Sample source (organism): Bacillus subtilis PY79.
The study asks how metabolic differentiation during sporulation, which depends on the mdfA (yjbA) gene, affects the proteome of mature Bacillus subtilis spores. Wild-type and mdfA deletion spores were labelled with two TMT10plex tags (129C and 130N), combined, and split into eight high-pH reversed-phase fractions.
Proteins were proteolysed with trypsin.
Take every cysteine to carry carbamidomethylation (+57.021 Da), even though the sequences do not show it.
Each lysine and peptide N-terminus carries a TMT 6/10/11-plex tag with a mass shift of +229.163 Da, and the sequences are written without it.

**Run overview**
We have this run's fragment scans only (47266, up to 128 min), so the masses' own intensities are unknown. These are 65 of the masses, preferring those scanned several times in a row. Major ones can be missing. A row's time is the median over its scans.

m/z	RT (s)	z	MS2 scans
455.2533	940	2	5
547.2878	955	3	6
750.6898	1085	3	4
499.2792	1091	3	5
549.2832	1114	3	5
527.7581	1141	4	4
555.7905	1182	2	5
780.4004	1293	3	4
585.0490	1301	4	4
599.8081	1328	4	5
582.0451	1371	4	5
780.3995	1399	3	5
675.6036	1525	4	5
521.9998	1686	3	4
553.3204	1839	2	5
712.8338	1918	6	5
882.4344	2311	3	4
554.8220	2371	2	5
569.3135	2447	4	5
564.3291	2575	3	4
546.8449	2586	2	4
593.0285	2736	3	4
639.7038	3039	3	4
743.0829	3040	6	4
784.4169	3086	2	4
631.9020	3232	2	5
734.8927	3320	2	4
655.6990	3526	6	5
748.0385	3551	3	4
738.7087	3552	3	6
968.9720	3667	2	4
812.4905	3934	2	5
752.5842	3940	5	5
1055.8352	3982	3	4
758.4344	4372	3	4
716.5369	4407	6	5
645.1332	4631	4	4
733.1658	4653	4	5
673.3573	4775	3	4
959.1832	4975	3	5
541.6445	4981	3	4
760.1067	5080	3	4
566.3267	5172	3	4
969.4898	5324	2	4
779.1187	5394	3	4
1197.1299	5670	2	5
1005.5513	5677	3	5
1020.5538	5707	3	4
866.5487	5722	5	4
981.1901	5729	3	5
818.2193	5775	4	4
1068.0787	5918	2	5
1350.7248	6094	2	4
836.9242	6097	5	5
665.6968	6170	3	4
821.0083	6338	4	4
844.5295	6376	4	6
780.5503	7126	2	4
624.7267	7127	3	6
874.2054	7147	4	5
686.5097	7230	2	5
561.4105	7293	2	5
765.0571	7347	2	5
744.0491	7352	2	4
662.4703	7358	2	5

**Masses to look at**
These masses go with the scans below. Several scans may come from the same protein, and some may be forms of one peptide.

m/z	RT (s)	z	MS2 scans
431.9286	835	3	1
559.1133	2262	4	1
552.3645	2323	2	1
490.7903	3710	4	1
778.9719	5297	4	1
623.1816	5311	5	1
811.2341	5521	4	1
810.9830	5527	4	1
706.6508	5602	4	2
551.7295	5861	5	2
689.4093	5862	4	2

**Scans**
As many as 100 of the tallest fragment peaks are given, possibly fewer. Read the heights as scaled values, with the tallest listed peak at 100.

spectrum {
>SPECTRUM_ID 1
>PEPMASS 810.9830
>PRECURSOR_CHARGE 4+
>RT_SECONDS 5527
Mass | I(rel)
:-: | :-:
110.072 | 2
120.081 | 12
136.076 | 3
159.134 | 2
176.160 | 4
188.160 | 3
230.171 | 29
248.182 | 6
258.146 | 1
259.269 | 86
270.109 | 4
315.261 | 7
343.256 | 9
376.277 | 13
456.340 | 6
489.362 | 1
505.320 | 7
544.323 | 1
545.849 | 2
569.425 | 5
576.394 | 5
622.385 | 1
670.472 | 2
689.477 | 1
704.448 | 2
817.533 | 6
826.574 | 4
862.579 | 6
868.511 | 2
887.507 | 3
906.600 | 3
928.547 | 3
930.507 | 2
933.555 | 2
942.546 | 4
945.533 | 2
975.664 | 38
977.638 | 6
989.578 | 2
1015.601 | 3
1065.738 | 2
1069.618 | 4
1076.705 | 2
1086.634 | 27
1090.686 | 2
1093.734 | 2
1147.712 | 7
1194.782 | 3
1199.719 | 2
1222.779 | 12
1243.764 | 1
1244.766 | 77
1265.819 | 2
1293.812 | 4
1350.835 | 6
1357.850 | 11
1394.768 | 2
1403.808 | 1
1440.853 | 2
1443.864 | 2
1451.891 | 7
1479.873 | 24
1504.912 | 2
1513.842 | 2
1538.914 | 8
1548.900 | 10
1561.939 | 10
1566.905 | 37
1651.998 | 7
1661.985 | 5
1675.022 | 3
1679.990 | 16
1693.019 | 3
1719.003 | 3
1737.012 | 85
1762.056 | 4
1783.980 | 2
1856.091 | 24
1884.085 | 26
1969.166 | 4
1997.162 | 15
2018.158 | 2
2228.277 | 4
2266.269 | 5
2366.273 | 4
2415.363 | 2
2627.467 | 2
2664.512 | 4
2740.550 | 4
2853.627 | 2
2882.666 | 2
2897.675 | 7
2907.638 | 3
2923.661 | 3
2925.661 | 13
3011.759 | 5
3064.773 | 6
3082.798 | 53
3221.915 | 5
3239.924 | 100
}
Proposed peptide: IILTRPAVEAGESLGFLPGDLKEK, near certain, 99%
Protein: PhoH-like protein (phoH, P46343)
Annotation: 376.277 [y1], 505.320 [y2], 862.579 [y3], 975.664 [y4], 1090.686 [y5], 545.849 [y5^2+], 1147.712 [y6], 1244.766 [y7], 1357.850 [y8], 1504.912 [y9], 1561.939 [y10], 1675.022 [y11], 1762.056 [y12], 2415.363 [y19], 343.256 [b1], 456.340 [b2], 569.425 [b3], 670.472 [b4], 826.574 [b5], 1093.734 [b8], 1222.779 [b9], 1293.812 [b10], 1350.835 [b11], 1479.873 [b12], 1566.905 [b13], 1679.990 [b14], 1737.012 [b15], 1884.085 [b16], 942.546 [b16^2+], 1997.162 [b17], 2266.269 [b20], 906.600 [b6-17], 977.638 [b7-17], 1076.705 [b8-17], 1548.900 [b13-18], 1661.985 [b14-18], 1719.003 [b15-18], 315.261 [a1], 1065.738 [a8], 1194.782 [a9], 1265.819 [a10], 1451.891 [a12], 1538.914 [a13], 1651.998 [a14], 1856.091 [a16], 1969.166 [a17], 258.146 [internal SLG], 270.109 [internal PGD], 120.081 [Imm-F], 230.171 [intact tag]

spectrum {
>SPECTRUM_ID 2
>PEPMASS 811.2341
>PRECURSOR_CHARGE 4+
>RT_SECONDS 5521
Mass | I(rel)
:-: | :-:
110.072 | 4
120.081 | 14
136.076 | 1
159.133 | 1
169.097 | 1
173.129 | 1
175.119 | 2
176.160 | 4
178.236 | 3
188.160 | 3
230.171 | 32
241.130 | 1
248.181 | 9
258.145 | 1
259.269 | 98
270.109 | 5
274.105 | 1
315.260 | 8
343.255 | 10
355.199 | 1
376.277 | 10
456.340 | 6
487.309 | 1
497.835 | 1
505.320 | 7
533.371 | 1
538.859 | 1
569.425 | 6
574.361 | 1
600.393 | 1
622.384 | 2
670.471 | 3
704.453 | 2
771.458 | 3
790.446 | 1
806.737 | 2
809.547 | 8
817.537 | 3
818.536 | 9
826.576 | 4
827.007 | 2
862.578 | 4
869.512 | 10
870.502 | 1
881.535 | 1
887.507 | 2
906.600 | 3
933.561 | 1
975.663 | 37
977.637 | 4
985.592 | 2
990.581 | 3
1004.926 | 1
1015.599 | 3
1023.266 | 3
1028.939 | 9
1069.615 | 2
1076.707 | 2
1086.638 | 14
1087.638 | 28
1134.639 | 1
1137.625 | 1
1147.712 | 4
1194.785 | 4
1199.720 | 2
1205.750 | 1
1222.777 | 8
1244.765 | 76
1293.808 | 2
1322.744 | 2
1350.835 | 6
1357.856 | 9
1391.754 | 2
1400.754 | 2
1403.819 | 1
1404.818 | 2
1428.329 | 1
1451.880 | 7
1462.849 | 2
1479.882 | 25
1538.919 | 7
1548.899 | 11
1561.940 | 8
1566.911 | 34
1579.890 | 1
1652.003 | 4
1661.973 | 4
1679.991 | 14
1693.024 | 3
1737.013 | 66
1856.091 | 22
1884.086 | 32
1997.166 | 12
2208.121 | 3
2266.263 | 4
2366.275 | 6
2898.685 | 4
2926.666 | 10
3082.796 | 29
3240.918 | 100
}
Proposed peptide: IILTRPAVEAGESLGFLPGDLKEK isolated at M+1, near certain, 99%
Protein: PhoH-like protein (phoH, P46343)
Annotation: 376.277 [y1], 505.320 [y2], 862.578 [y3], 975.663 [y4], 1147.712 [y6], 574.361 [y6^2+], 1244.765 [y7], 1357.856 [y8], 1561.940 [y10], 881.535 [y12^2+], 2898.685 [y23], 343.255 [b1], 456.340 [b2], 569.425 [b3], 670.471 [b4], 826.576 [b5], 497.835 [b7^2+], 1222.777 [b9], 1293.808 [b10], 1350.835 [b11], 1479.882 [b12], 1566.911 [b13], 1679.991 [b14], 1737.013 [b15], 1884.086 [b16], 1997.166 [b17], 2266.263 [b20], 487.309 [y2-18], 809.547 [b5-17], 906.600 [b6-17], 977.637 [b7-17], 1076.707 [b8-17], 538.859 [b8-17^2+], 1205.750 [b9-17], 1462.849 [b12-17], 1548.899 [b13-18], 1661.973 [b14-18], 990.581 [b17-17^2+], 315.260 [a1], 1194.785 [a9], 1451.880 [a12], 1538.919 [a13], 1652.003 [a14], 1856.091 [a16], 806.737 [precursor-17^4+], 3240.918 [precursor], 169.097 [internal PA], 258.145 [internal SLG], 270.109 [internal PGD], 274.105 [internal GES], 600.393 [internal LKE], 120.081 [Imm-F], 230.171 [intact tag]

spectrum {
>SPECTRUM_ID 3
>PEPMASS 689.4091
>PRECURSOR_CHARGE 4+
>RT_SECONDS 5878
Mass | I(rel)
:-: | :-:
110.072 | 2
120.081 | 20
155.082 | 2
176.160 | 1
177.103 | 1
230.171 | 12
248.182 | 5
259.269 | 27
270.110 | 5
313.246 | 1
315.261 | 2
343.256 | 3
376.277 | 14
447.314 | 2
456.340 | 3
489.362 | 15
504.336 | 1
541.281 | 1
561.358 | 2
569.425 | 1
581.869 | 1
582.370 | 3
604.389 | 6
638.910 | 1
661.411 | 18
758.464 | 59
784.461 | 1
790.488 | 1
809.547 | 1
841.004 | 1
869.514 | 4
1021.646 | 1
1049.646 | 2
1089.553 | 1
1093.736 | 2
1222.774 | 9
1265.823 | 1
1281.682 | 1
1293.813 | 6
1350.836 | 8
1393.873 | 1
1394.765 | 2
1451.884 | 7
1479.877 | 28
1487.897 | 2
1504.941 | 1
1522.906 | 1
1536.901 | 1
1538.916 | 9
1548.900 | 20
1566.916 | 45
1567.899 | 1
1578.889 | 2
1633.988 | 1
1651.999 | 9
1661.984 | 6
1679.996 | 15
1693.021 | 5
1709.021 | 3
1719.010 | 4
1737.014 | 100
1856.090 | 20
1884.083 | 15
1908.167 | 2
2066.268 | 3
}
Relative to scan 1, the neutral mass is about 486.30 Da lighter. The peaks in common include scan 1's b10, b11, b12, b13, b14, b15, b16 and y1. Shifted by that mass: scan 1's y4 to 489.362 (y2 here), y5 to 604.389 (y3 here), y6 to 661.411 (y4 here), y7 to 758.464 (y5 here).
Proposed peptide: IILTRPAVEAGESLGFLPGDLK, near certain, 99%
Protein: PhoH-like protein (phoH, P46343)
Annotation: 376.277 [y1], 489.362 [y2], 604.389 [y3], 661.411 [y4], 758.464 [y5], 343.256 [b1], 456.340 [b2], 569.425 [b3], 1093.736 [b8], 1222.774 [b9], 1293.813 [b10], 1350.836 [b11], 1479.877 [b12], 1566.916 [b13], 1679.996 [b14], 1737.014 [b15], 1884.083 [b16], 809.547 [b5-17], 1548.900 [b13-18], 1661.984 [b14-18], 1719.010 [b15-18], 315.261 [a1], 1265.823 [a10], 1451.884 [a12], 1538.916 [a13], 1651.999 [a14], 1709.021 [a15], 1856.090 [a16], 155.082 [internal PG], 270.110 [internal PGD], 120.081 [Imm-F], 230.171 [intact tag]

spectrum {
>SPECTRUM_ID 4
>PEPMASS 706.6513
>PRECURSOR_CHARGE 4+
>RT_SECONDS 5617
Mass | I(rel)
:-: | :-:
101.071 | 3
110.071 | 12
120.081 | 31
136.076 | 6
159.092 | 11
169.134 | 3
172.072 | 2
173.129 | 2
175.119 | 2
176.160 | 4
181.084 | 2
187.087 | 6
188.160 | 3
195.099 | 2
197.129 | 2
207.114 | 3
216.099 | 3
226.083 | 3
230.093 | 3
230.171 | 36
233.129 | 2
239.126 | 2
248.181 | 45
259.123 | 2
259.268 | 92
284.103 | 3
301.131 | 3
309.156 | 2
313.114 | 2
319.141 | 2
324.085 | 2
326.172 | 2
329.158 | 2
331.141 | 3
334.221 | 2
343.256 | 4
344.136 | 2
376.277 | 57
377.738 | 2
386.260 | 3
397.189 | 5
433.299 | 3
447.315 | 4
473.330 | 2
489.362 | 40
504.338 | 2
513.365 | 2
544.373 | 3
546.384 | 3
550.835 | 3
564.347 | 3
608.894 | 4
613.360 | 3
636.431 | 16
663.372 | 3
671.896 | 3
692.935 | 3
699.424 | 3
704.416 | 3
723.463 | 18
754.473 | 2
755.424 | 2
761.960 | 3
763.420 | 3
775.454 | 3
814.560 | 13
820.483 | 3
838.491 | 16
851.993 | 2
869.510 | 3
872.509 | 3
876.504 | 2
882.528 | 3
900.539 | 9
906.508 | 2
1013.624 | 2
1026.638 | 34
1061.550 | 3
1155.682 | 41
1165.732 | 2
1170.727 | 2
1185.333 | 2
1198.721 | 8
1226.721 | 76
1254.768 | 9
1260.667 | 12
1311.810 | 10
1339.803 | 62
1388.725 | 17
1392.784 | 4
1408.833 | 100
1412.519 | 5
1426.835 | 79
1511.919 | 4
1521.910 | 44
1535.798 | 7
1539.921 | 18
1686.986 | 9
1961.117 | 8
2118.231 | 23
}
Proposed peptide: LKNPDEALSLFGNQDSFLK, near certain, 99%
Protein: PhoH-like protein (phoH, P46343)
Annotation: 376.277 [y1], 489.362 [y2], 636.431 [y3], 723.463 [y4], 838.491 [y5], 343.256 [b1], 814.560 [b3], 1026.638 [b5], 1155.682 [b6], 1226.721 [b7], 1339.803 [b8], 1426.835 [b9], 1539.921 [b10], 1686.986 [b11], 872.509 [b12^2+], 820.483 [y5-18], 1408.833 [b9-18], 1521.910 [b10-18], 1198.721 [a7], 1311.810 [a8], 1511.919 [a10], 172.072 [internal GN], 319.141 [internal FGN], 101.071 [Imm-Q], 120.081 [Imm-F], 230.171 [intact tag]

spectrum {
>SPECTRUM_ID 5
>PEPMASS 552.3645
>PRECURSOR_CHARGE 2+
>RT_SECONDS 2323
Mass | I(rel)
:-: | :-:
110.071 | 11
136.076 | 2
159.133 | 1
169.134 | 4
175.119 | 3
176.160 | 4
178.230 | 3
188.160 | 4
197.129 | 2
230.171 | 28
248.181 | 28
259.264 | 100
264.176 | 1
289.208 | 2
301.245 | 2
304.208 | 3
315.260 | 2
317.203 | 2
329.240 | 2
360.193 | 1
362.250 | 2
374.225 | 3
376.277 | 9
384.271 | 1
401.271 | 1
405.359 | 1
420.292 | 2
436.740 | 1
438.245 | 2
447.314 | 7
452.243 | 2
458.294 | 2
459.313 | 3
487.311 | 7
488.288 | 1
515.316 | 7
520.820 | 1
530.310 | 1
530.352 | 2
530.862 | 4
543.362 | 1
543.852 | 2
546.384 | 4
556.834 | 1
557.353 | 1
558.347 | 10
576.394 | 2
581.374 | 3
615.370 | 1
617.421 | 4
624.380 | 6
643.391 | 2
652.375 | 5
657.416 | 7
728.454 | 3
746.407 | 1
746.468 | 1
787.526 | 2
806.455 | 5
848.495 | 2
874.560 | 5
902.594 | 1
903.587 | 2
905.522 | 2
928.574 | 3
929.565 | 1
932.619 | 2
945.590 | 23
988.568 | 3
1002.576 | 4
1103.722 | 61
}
Proposed peptide: SGLAVAK, very likely, 90%
Protein: PhoH-like protein (phoH, P46343)
Annotation: 376.277 [y1], 447.314 [y2], 546.384 [y3], 617.421 [y4], 787.526 [y6], 317.203 [b1], 374.225 [b2], 487.311 [b3], 558.347 [b4], 657.416 [b5], 728.454 [b6], 289.208 [a1], 459.313 [a3], 530.352 [a4], 543.362 [precursor-18^2+], 543.852 [precursor-17^2+], 1103.722 [precursor], 230.171 [intact tag]

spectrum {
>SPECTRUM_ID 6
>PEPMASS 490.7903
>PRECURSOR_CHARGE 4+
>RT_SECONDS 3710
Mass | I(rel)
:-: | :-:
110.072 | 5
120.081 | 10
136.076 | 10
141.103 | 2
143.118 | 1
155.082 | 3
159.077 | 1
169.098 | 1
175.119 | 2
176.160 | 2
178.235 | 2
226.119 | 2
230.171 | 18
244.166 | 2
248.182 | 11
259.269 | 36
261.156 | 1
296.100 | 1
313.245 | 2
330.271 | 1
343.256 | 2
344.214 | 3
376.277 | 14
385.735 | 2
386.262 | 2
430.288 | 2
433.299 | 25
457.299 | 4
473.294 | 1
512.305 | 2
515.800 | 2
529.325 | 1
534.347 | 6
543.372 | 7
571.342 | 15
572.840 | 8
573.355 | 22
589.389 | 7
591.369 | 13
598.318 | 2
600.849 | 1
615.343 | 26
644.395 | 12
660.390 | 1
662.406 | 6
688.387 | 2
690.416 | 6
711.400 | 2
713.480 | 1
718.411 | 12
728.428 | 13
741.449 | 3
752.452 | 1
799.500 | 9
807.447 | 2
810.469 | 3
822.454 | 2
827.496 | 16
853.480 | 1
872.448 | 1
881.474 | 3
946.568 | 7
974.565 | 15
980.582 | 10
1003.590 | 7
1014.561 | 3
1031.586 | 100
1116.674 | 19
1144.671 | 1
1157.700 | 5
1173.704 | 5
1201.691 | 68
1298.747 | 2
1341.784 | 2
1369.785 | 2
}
Proposed peptide: RNDLVFGIGPAGTGK, near certain, 99%
Protein: PhoH-like protein (phoH, P46343)
Annotation: 376.277 [y1], 433.299 [y2], 534.347 [y3], 591.369 [y4], 662.406 [y5], 615.343 [b3], 728.428 [b4], 827.496 [b5], 974.565 [b6], 1031.586 [b7], 1144.671 [b8], 572.840 [b8^2+], 1201.691 [b9], 1298.747 [b10], 1369.785 [b11], 573.355 [y4-18], 644.395 [y5-18], 741.449 [y6-18], 598.318 [b3-17], 711.400 [b4-17], 810.469 [b5-17], 1014.561 [b7-17], 799.500 [a5], 946.568 [a6], 1003.590 [a7], 1116.674 [a8], 1173.704 [a9], 1341.784 [a11], 980.582 [precursor^2+], 141.103 [internal PA-28], 155.082 [internal GP], 159.077 [internal GT], 169.098 [internal PA], 226.119 [internal GPA], 120.081 [Imm-F], 230.171 [intact tag]

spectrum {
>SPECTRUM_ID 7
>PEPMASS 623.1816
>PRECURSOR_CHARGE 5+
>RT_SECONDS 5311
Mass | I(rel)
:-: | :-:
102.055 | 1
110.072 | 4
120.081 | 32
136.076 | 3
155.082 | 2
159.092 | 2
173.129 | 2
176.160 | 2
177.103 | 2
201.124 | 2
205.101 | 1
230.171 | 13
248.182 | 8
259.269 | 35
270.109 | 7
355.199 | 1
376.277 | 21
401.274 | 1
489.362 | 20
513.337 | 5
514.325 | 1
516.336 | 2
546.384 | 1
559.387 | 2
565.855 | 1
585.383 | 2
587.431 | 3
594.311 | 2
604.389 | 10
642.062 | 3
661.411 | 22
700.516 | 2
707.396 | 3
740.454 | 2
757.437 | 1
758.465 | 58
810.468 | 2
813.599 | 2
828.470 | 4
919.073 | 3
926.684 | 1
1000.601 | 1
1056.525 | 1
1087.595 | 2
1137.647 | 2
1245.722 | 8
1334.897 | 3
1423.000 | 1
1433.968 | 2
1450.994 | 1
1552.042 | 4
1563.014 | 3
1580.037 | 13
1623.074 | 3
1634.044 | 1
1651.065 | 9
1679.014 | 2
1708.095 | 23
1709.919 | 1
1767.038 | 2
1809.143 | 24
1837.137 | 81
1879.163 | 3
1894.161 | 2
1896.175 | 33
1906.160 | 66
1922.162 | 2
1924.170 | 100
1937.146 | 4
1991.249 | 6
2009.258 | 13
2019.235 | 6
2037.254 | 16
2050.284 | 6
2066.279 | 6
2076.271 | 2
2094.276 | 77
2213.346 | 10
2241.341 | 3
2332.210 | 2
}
Against scan 3, this peptide measures about 357.26 Da heavier. The peaks in common include that scan's y1, y2, y3, y4 and y5. Moved by the same mass: scan 3's b1 to 700.516 (b2 here), b2 to 813.599 (b3 here), b3 to 926.684 (b4 here), b8 to 1450.994 (b9 here), b9 to 1580.037 (b10 here).
Proposed peptide: KIILTRPAVEAGESLGFLPGDLK, near certain, 99%
Protein: PhoH-like protein (phoH, P46343)
Annotation: 376.277 [y1], 489.362 [y2], 604.389 [y3], 661.411 [y4], 758.465 [y5], 587.431 [b1], 700.516 [b2], 813.599 [b3], 926.684 [b4], 1450.994 [b9], 1580.037 [b10], 1651.065 [b11], 1708.095 [b12], 1837.137 [b13], 919.073 [b13^2+], 1924.170 [b14], 642.062 [b14^3+], 2037.254 [b15], 2094.276 [b16], 2241.341 [b17], 740.454 [y5-18], 1000.601 [y7-18], 1334.897 [b8-17], 1433.968 [b9-17], 1563.014 [b10-17], 1634.044 [b11-17], 1906.160 [b14-18], 2019.235 [b15-18], 2076.271 [b16-18], 1423.000 [a9], 1552.042 [a10], 1623.074 [a11], 1809.143 [a13], 1896.175 [a14], 2009.258 [a15], 2066.279 [a16], 2213.346 [a17], 155.082 [internal PG], 173.129 [internal SL-28], 201.124 [internal SL], 270.109 [internal PGD], 102.055 [Imm-E], 120.081 [Imm-F], 230.171 [intact tag]

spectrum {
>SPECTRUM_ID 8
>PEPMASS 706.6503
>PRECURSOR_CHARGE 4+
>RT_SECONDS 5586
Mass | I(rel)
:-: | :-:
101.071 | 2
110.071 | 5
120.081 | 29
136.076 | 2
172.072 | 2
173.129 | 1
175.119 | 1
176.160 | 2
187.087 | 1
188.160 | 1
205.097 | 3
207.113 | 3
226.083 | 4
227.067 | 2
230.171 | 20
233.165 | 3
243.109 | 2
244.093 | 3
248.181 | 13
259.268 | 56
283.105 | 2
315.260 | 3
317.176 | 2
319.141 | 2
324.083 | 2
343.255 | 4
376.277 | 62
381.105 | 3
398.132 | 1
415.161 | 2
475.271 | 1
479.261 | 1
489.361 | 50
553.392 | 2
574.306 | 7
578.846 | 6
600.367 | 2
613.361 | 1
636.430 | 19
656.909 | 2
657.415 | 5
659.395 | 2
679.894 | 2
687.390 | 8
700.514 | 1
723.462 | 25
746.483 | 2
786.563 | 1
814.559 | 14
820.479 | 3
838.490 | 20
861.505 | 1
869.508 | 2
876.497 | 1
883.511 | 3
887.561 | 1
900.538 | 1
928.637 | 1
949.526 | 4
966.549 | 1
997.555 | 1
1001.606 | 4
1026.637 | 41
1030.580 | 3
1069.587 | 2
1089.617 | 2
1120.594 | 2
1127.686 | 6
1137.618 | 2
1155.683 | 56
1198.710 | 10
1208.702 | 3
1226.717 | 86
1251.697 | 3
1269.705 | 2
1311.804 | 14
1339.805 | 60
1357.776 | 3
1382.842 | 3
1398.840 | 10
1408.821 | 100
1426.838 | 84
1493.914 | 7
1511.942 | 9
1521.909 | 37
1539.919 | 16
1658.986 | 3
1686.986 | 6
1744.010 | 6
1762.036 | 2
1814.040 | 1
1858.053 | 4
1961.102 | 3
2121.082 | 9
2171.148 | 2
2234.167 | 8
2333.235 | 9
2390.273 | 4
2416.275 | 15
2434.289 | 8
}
The same precursor as scan 4. Shared peaks include that scan's b9, b10, b11, y1, y2, y3, y4 and y5.
Proposed peptide: LKNPDEALSLFGNQDSFLK, near certain, 99%
Protein: PhoH-like protein (phoH, P46343)
Annotation: 376.277 [y1], 489.361 [y2], 636.430 [y3], 723.462 [y4], 838.490 [y5], 966.549 [y6], 1137.618 [y8], 343.255 [b1], 700.514 [b2], 814.559 [b3], 1026.637 [b5], 1155.683 [b6], 1226.717 [b7], 1339.805 [b8], 1426.838 [b9], 1539.919 [b10], 1686.986 [b11], 1744.010 [b12], 1858.053 [b13], 820.479 [y5-18], 949.526 [y6-17], 1120.594 [y8-17], 1208.702 [b7-18], 1408.821 [b9-18], 1521.909 [b10-18], 2171.148 [b16-17], 315.260 [a1], 786.563 [a3], 1127.686 [a6], 1311.804 [a8], 1398.840 [a9], 1658.986 [a11], 172.072 [internal GN], 205.097 [internal FG], 243.109 [internal NQ], 244.093 [internal QD], 319.141 [internal FGN], 415.161 [internal GNQD], 101.071 [Imm-Q], 120.081 [Imm-F], 230.171 [intact tag]

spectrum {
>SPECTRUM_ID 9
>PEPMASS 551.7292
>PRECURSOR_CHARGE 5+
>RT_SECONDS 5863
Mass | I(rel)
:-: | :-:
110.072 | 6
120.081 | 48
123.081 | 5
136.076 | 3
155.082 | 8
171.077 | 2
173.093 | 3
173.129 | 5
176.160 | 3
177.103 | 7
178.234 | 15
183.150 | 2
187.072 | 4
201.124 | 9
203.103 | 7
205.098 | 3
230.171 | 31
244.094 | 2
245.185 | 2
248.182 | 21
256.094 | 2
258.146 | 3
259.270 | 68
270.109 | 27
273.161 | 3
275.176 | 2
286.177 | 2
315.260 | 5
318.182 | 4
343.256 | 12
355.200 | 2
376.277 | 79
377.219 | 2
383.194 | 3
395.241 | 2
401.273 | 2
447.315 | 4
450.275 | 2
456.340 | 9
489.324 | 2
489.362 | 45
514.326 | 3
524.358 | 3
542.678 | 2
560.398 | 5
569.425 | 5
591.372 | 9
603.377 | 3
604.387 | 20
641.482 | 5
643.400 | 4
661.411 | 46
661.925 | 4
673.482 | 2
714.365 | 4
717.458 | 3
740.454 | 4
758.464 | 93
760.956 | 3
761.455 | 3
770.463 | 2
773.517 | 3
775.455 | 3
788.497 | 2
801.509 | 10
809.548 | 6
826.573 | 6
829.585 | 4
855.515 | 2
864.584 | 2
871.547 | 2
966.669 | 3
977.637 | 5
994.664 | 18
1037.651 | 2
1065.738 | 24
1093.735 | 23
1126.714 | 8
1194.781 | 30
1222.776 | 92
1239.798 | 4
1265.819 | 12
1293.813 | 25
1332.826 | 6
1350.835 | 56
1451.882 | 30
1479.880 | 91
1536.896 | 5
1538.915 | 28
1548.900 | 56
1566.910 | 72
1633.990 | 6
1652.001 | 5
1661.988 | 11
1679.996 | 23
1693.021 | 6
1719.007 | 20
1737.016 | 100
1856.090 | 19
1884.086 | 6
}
Same neutral mass as scan 3, in a different charge state and at about the same time. Recurring here: that scan's b14, b15, b16, y1, y2, y3, y4 and y5.
Proposed peptide: IILTRPAVEAGESLGFLPGDLK, near certain, 99%
Protein: PhoH-like protein (phoH, P46343)
Annotation: 376.277 [y1], 489.362 [y2], 245.185 [y2^2+], 604.387 [y3], 661.411 [y4], 758.464 [y5], 871.547 [y6], 343.256 [b1], 456.340 [b2], 569.425 [b3], 826.573 [b5], 994.664 [b7], 1093.735 [b8], 1222.776 [b9], 1293.813 [b10], 1350.835 [b11], 1479.880 [b12], 1566.910 [b13], 1679.996 [b14], 1737.016 [b15], 1884.086 [b16], 643.400 [y4-18], 809.548 [b5-17], 977.637 [b7-17], 489.324 [b7-17^2+], 603.377 [b9-17^2+], 1332.826 [b11-18], 1548.900 [b13-18], 1661.988 [b14-18], 1719.007 [b15-18], 315.260 [a1], 966.669 [a7], 1065.738 [a8], 1194.781 [a9], 1265.819 [a10], 1451.882 [a12], 1538.915 [a13], 1652.001 [a14], 1856.090 [a16], 155.082 [internal PG], 173.129 [internal SL-28], 177.103 [internal GF-28], 187.072 [internal GE], 201.124 [internal SL], 205.098 [internal GF], 258.146 [internal SLG], 270.109 [internal PGD], 318.182 [internal LGF], 383.194 [internal LPGD], 120.081 [Imm-F], 230.171 [intact tag]

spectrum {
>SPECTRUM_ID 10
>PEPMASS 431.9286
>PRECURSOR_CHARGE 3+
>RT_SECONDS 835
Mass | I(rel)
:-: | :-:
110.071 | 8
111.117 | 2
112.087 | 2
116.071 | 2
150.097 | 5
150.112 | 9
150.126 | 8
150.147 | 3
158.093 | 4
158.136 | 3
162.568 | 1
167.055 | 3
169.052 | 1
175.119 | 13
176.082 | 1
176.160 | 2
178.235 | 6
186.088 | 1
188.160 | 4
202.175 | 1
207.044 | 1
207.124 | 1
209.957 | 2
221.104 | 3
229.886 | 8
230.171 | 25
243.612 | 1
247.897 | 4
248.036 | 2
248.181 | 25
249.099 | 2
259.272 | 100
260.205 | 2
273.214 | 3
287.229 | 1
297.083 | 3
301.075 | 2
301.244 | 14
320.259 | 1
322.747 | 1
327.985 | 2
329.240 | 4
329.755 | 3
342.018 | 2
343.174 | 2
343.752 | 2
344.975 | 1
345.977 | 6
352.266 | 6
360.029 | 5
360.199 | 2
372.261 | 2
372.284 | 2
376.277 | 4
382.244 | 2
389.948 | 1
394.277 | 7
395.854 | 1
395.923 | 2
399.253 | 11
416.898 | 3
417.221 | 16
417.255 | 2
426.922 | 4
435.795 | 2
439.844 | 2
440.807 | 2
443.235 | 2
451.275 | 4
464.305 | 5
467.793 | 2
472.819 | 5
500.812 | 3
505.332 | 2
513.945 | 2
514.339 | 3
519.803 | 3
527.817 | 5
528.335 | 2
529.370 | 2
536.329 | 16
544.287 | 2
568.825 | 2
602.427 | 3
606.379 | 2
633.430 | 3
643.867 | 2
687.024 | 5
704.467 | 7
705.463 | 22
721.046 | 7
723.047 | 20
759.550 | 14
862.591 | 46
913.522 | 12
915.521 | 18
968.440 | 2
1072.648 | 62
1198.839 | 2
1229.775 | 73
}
Proposed peptide: VKTM(+15.99)GQR, toss-up, 50%; other, toss-up, 50%
Protein: PhoH-like protein (phoH, P46343), if the peptide is right
Annotation: 175.119 [y1], 360.199 [y3], 329.240 [b1], 343.752 [b2^2+], 394.277 [b3^2+], 467.793 [b4^2+], 158.093 [y1-17], 343.174 [y3-17], 443.235 [y4-64], 544.287 [y5-64], 301.244 [a1], 759.550 [a3], 112.087 [Imm-R-17], 230.171 [intact tag]

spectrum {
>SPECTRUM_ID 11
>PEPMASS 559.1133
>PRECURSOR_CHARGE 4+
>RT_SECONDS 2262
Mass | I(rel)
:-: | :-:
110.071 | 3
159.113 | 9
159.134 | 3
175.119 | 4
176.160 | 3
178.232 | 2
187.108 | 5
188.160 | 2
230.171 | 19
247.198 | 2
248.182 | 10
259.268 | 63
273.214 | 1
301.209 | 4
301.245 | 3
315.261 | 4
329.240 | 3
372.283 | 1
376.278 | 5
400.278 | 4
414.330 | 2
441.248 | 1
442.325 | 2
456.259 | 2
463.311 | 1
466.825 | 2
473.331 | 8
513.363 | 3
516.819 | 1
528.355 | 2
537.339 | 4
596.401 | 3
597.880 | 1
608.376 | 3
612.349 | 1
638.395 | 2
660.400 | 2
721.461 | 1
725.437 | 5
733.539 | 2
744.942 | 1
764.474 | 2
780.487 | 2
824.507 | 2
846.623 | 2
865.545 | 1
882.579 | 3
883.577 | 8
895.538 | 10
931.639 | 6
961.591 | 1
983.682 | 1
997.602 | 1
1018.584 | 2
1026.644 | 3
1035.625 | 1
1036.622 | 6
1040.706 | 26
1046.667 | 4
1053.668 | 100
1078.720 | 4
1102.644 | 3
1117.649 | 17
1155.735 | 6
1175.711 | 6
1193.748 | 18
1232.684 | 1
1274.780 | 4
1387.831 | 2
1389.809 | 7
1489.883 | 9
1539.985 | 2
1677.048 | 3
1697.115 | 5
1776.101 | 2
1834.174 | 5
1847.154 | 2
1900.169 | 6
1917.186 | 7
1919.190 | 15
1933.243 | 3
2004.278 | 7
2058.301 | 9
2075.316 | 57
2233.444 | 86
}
Proposed peptide: AVHALKN(+0.98)GHIKK, near certain, 99%
Protein: PhoH-like protein (phoH, P46343)
Annotation: 376.278 [y1], 733.539 [y2], 846.623 [y3], 983.682 [y4], 1040.706 [y5], 1155.735 [y6], 1697.115 [y9], 1834.174 [y10], 1933.243 [y11], 301.209 [b1], 400.278 [b2], 537.339 [b3], 608.376 [b4], 721.461 [b5], 1078.720 [b6], 1193.748 [b7], 1387.831 [b9], 273.214 [a1], 372.283 [a2], 2233.444 [precursor], 110.071 [Imm-H], 230.171 [intact tag]

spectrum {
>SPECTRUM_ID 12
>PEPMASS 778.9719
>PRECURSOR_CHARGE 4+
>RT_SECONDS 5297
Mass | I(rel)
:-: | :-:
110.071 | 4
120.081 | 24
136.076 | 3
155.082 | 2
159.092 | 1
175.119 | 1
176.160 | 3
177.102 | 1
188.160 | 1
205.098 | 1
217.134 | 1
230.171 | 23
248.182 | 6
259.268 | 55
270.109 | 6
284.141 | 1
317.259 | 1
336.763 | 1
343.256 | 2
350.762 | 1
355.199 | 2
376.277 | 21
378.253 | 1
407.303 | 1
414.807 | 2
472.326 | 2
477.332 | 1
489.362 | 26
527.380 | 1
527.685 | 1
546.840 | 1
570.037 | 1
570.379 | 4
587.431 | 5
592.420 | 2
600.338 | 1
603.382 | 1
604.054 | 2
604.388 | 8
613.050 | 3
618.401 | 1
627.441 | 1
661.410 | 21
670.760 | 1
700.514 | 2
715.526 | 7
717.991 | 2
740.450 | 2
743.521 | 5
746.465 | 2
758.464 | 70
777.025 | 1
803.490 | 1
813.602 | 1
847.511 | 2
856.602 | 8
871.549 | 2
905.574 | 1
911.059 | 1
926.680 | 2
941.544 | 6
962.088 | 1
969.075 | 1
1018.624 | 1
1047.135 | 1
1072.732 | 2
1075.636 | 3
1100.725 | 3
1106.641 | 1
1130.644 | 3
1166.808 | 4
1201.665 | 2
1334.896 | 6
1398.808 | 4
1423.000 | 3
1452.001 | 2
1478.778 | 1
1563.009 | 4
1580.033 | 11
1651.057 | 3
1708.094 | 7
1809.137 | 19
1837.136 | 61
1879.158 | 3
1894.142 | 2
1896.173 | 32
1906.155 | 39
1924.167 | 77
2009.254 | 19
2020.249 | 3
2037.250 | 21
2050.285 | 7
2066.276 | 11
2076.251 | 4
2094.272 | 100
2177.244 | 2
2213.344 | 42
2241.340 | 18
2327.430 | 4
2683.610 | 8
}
Proposed peptide: KIILTRPAVEAGESLGFLPGDLK isolated at M+1, near certain, 99%
Protein: PhoH-like protein (phoH, P46343)
Annotation: 376.277 [y1], 489.362 [y2], 604.388 [y3], 661.410 [y4], 758.464 [y5], 871.549 [y6], 1018.624 [y7], 1075.636 [y8], 587.431 [b1], 700.514 [b2], 350.762 [b2^2+], 813.602 [b3], 407.303 [b3^2+], 926.680 [b4], 592.420 [b6^2+], 1580.033 [b10], 1708.094 [b12], 570.037 [b12^3+], 1837.136 [b13], 613.050 [b13^3+], 1924.167 [b14], 2037.250 [b15], 2094.272 [b16], 2241.340 [b17], 740.450 [y5-18], 1166.808 [b6-17], 1334.896 [b8-17], 1563.009 [b10-17], 1906.155 [b14-18], 2076.251 [b16-18], 1809.137 [a13], 1896.173 [a14], 2009.254 [a15], 2066.276 [a16], 2213.344 [a17], 155.082 [internal PG], 177.102 [internal GF-28], 205.098 [internal GF], 270.109 [internal PGD], 120.081 [Imm-F], 230.171 [intact tag]

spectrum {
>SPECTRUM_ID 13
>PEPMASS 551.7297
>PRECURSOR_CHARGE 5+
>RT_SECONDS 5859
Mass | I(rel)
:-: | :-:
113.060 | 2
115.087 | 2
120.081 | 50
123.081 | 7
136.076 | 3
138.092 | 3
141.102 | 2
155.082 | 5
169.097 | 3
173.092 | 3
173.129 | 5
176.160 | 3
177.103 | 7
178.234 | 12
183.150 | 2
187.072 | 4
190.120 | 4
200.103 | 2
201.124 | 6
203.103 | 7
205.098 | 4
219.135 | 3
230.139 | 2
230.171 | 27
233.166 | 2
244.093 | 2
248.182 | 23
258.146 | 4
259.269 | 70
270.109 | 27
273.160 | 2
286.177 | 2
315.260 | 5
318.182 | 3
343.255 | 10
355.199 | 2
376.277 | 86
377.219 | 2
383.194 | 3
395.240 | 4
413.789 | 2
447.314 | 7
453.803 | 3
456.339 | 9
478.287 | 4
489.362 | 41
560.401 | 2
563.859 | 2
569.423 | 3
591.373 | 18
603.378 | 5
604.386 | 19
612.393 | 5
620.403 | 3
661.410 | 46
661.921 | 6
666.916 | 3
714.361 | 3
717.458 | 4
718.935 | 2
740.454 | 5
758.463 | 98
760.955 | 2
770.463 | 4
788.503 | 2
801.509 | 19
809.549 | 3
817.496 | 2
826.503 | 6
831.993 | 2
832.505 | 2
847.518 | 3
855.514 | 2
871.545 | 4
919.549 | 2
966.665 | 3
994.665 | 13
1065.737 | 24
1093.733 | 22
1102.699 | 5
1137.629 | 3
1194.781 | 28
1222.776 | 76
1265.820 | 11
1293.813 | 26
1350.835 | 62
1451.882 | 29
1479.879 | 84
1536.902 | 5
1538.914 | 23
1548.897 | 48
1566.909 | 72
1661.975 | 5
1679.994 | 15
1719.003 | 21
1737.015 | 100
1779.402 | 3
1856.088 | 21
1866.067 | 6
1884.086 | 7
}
The same precursor as scan 9 and at about the same time. The peaks in common include that scan's b15, b16, y1, y2, y3, y4, y5 and y6.
Proposed peptide: IILTRPAVEAGESLGFLPGDLK, near certain, 99%
Protein: PhoH-like protein (phoH, P46343)
Annotation: 376.277 [y1], 489.362 [y2], 604.386 [y3], 661.410 [y4], 758.463 [y5], 871.545 [y6], 343.255 [b1], 456.339 [b2], 569.423 [b3], 413.789 [b5^2+], 994.665 [b7], 1093.733 [b8], 1222.776 [b9], 1293.813 [b10], 1350.835 [b11], 1479.879 [b12], 1566.909 [b13], 1679.994 [b14], 1737.015 [b15], 1884.086 [b16], 809.549 [b5-17], 453.803 [b6-17^2+], 603.378 [b9-17^2+], 666.916 [b11-18^2+], 1548.897 [b13-18], 1661.975 [b14-18], 831.993 [b14-17^2+], 1719.003 [b15-18], 1866.067 [b16-18], 315.260 [a1], 966.665 [a7], 1065.737 [a8], 1194.781 [a9], 1265.820 [a10], 1451.882 [a12], 1538.914 [a13], 1856.088 [a16], 141.102 [internal PA-28], 155.082 [internal PG], 169.097 [internal PA], 173.129 [internal SL-28], 177.103 [internal GF-28], 187.072 [internal GE], 201.124 [internal SL], 205.098 [internal GF], 258.146 [internal SLG], 270.109 [internal PGD], 318.182 [internal LGF], 383.194 [internal LPGD], 120.081 [Imm-F], 230.171 [intact tag]

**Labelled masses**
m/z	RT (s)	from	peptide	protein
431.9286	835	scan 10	VKTM(+15.99)GQR (only a guess)	phoH, if the peptide is right
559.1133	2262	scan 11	AVHALKN(+0.98)GHIKK	phoH
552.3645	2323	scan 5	SGLAVAK	phoH
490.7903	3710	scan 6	RNDLVFGIGPAGTGK	phoH
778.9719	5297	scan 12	KIILTRPAVEAGESLGFLPGDLK isolated at M+1	phoH
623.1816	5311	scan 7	KIILTRPAVEAGESLGFLPGDLK	phoH
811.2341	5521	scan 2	IILTRPAVEAGESLGFLPGDLKEK isolated at M+1	phoH
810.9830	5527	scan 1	IILTRPAVEAGESLGFLPGDLKEK	phoH
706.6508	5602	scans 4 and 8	LKNPDEALSLFGNQDSFLK	phoH
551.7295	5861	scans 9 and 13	IILTRPAVEAGESLGFLPGDLK	phoH
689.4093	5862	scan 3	IILTRPAVEAGESLGFLPGDLK	phoH

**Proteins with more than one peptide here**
- Scans 1, 2, 3, 4, 5, 6, 7, 8, 9, 11, 12 and 13: 7 peptides of PhoH-like protein (phoH, P46343). These scans cover residues 12-30, 129-143, 151-186 and 277-283 of its 319 residues. Scan 10 may belong here too.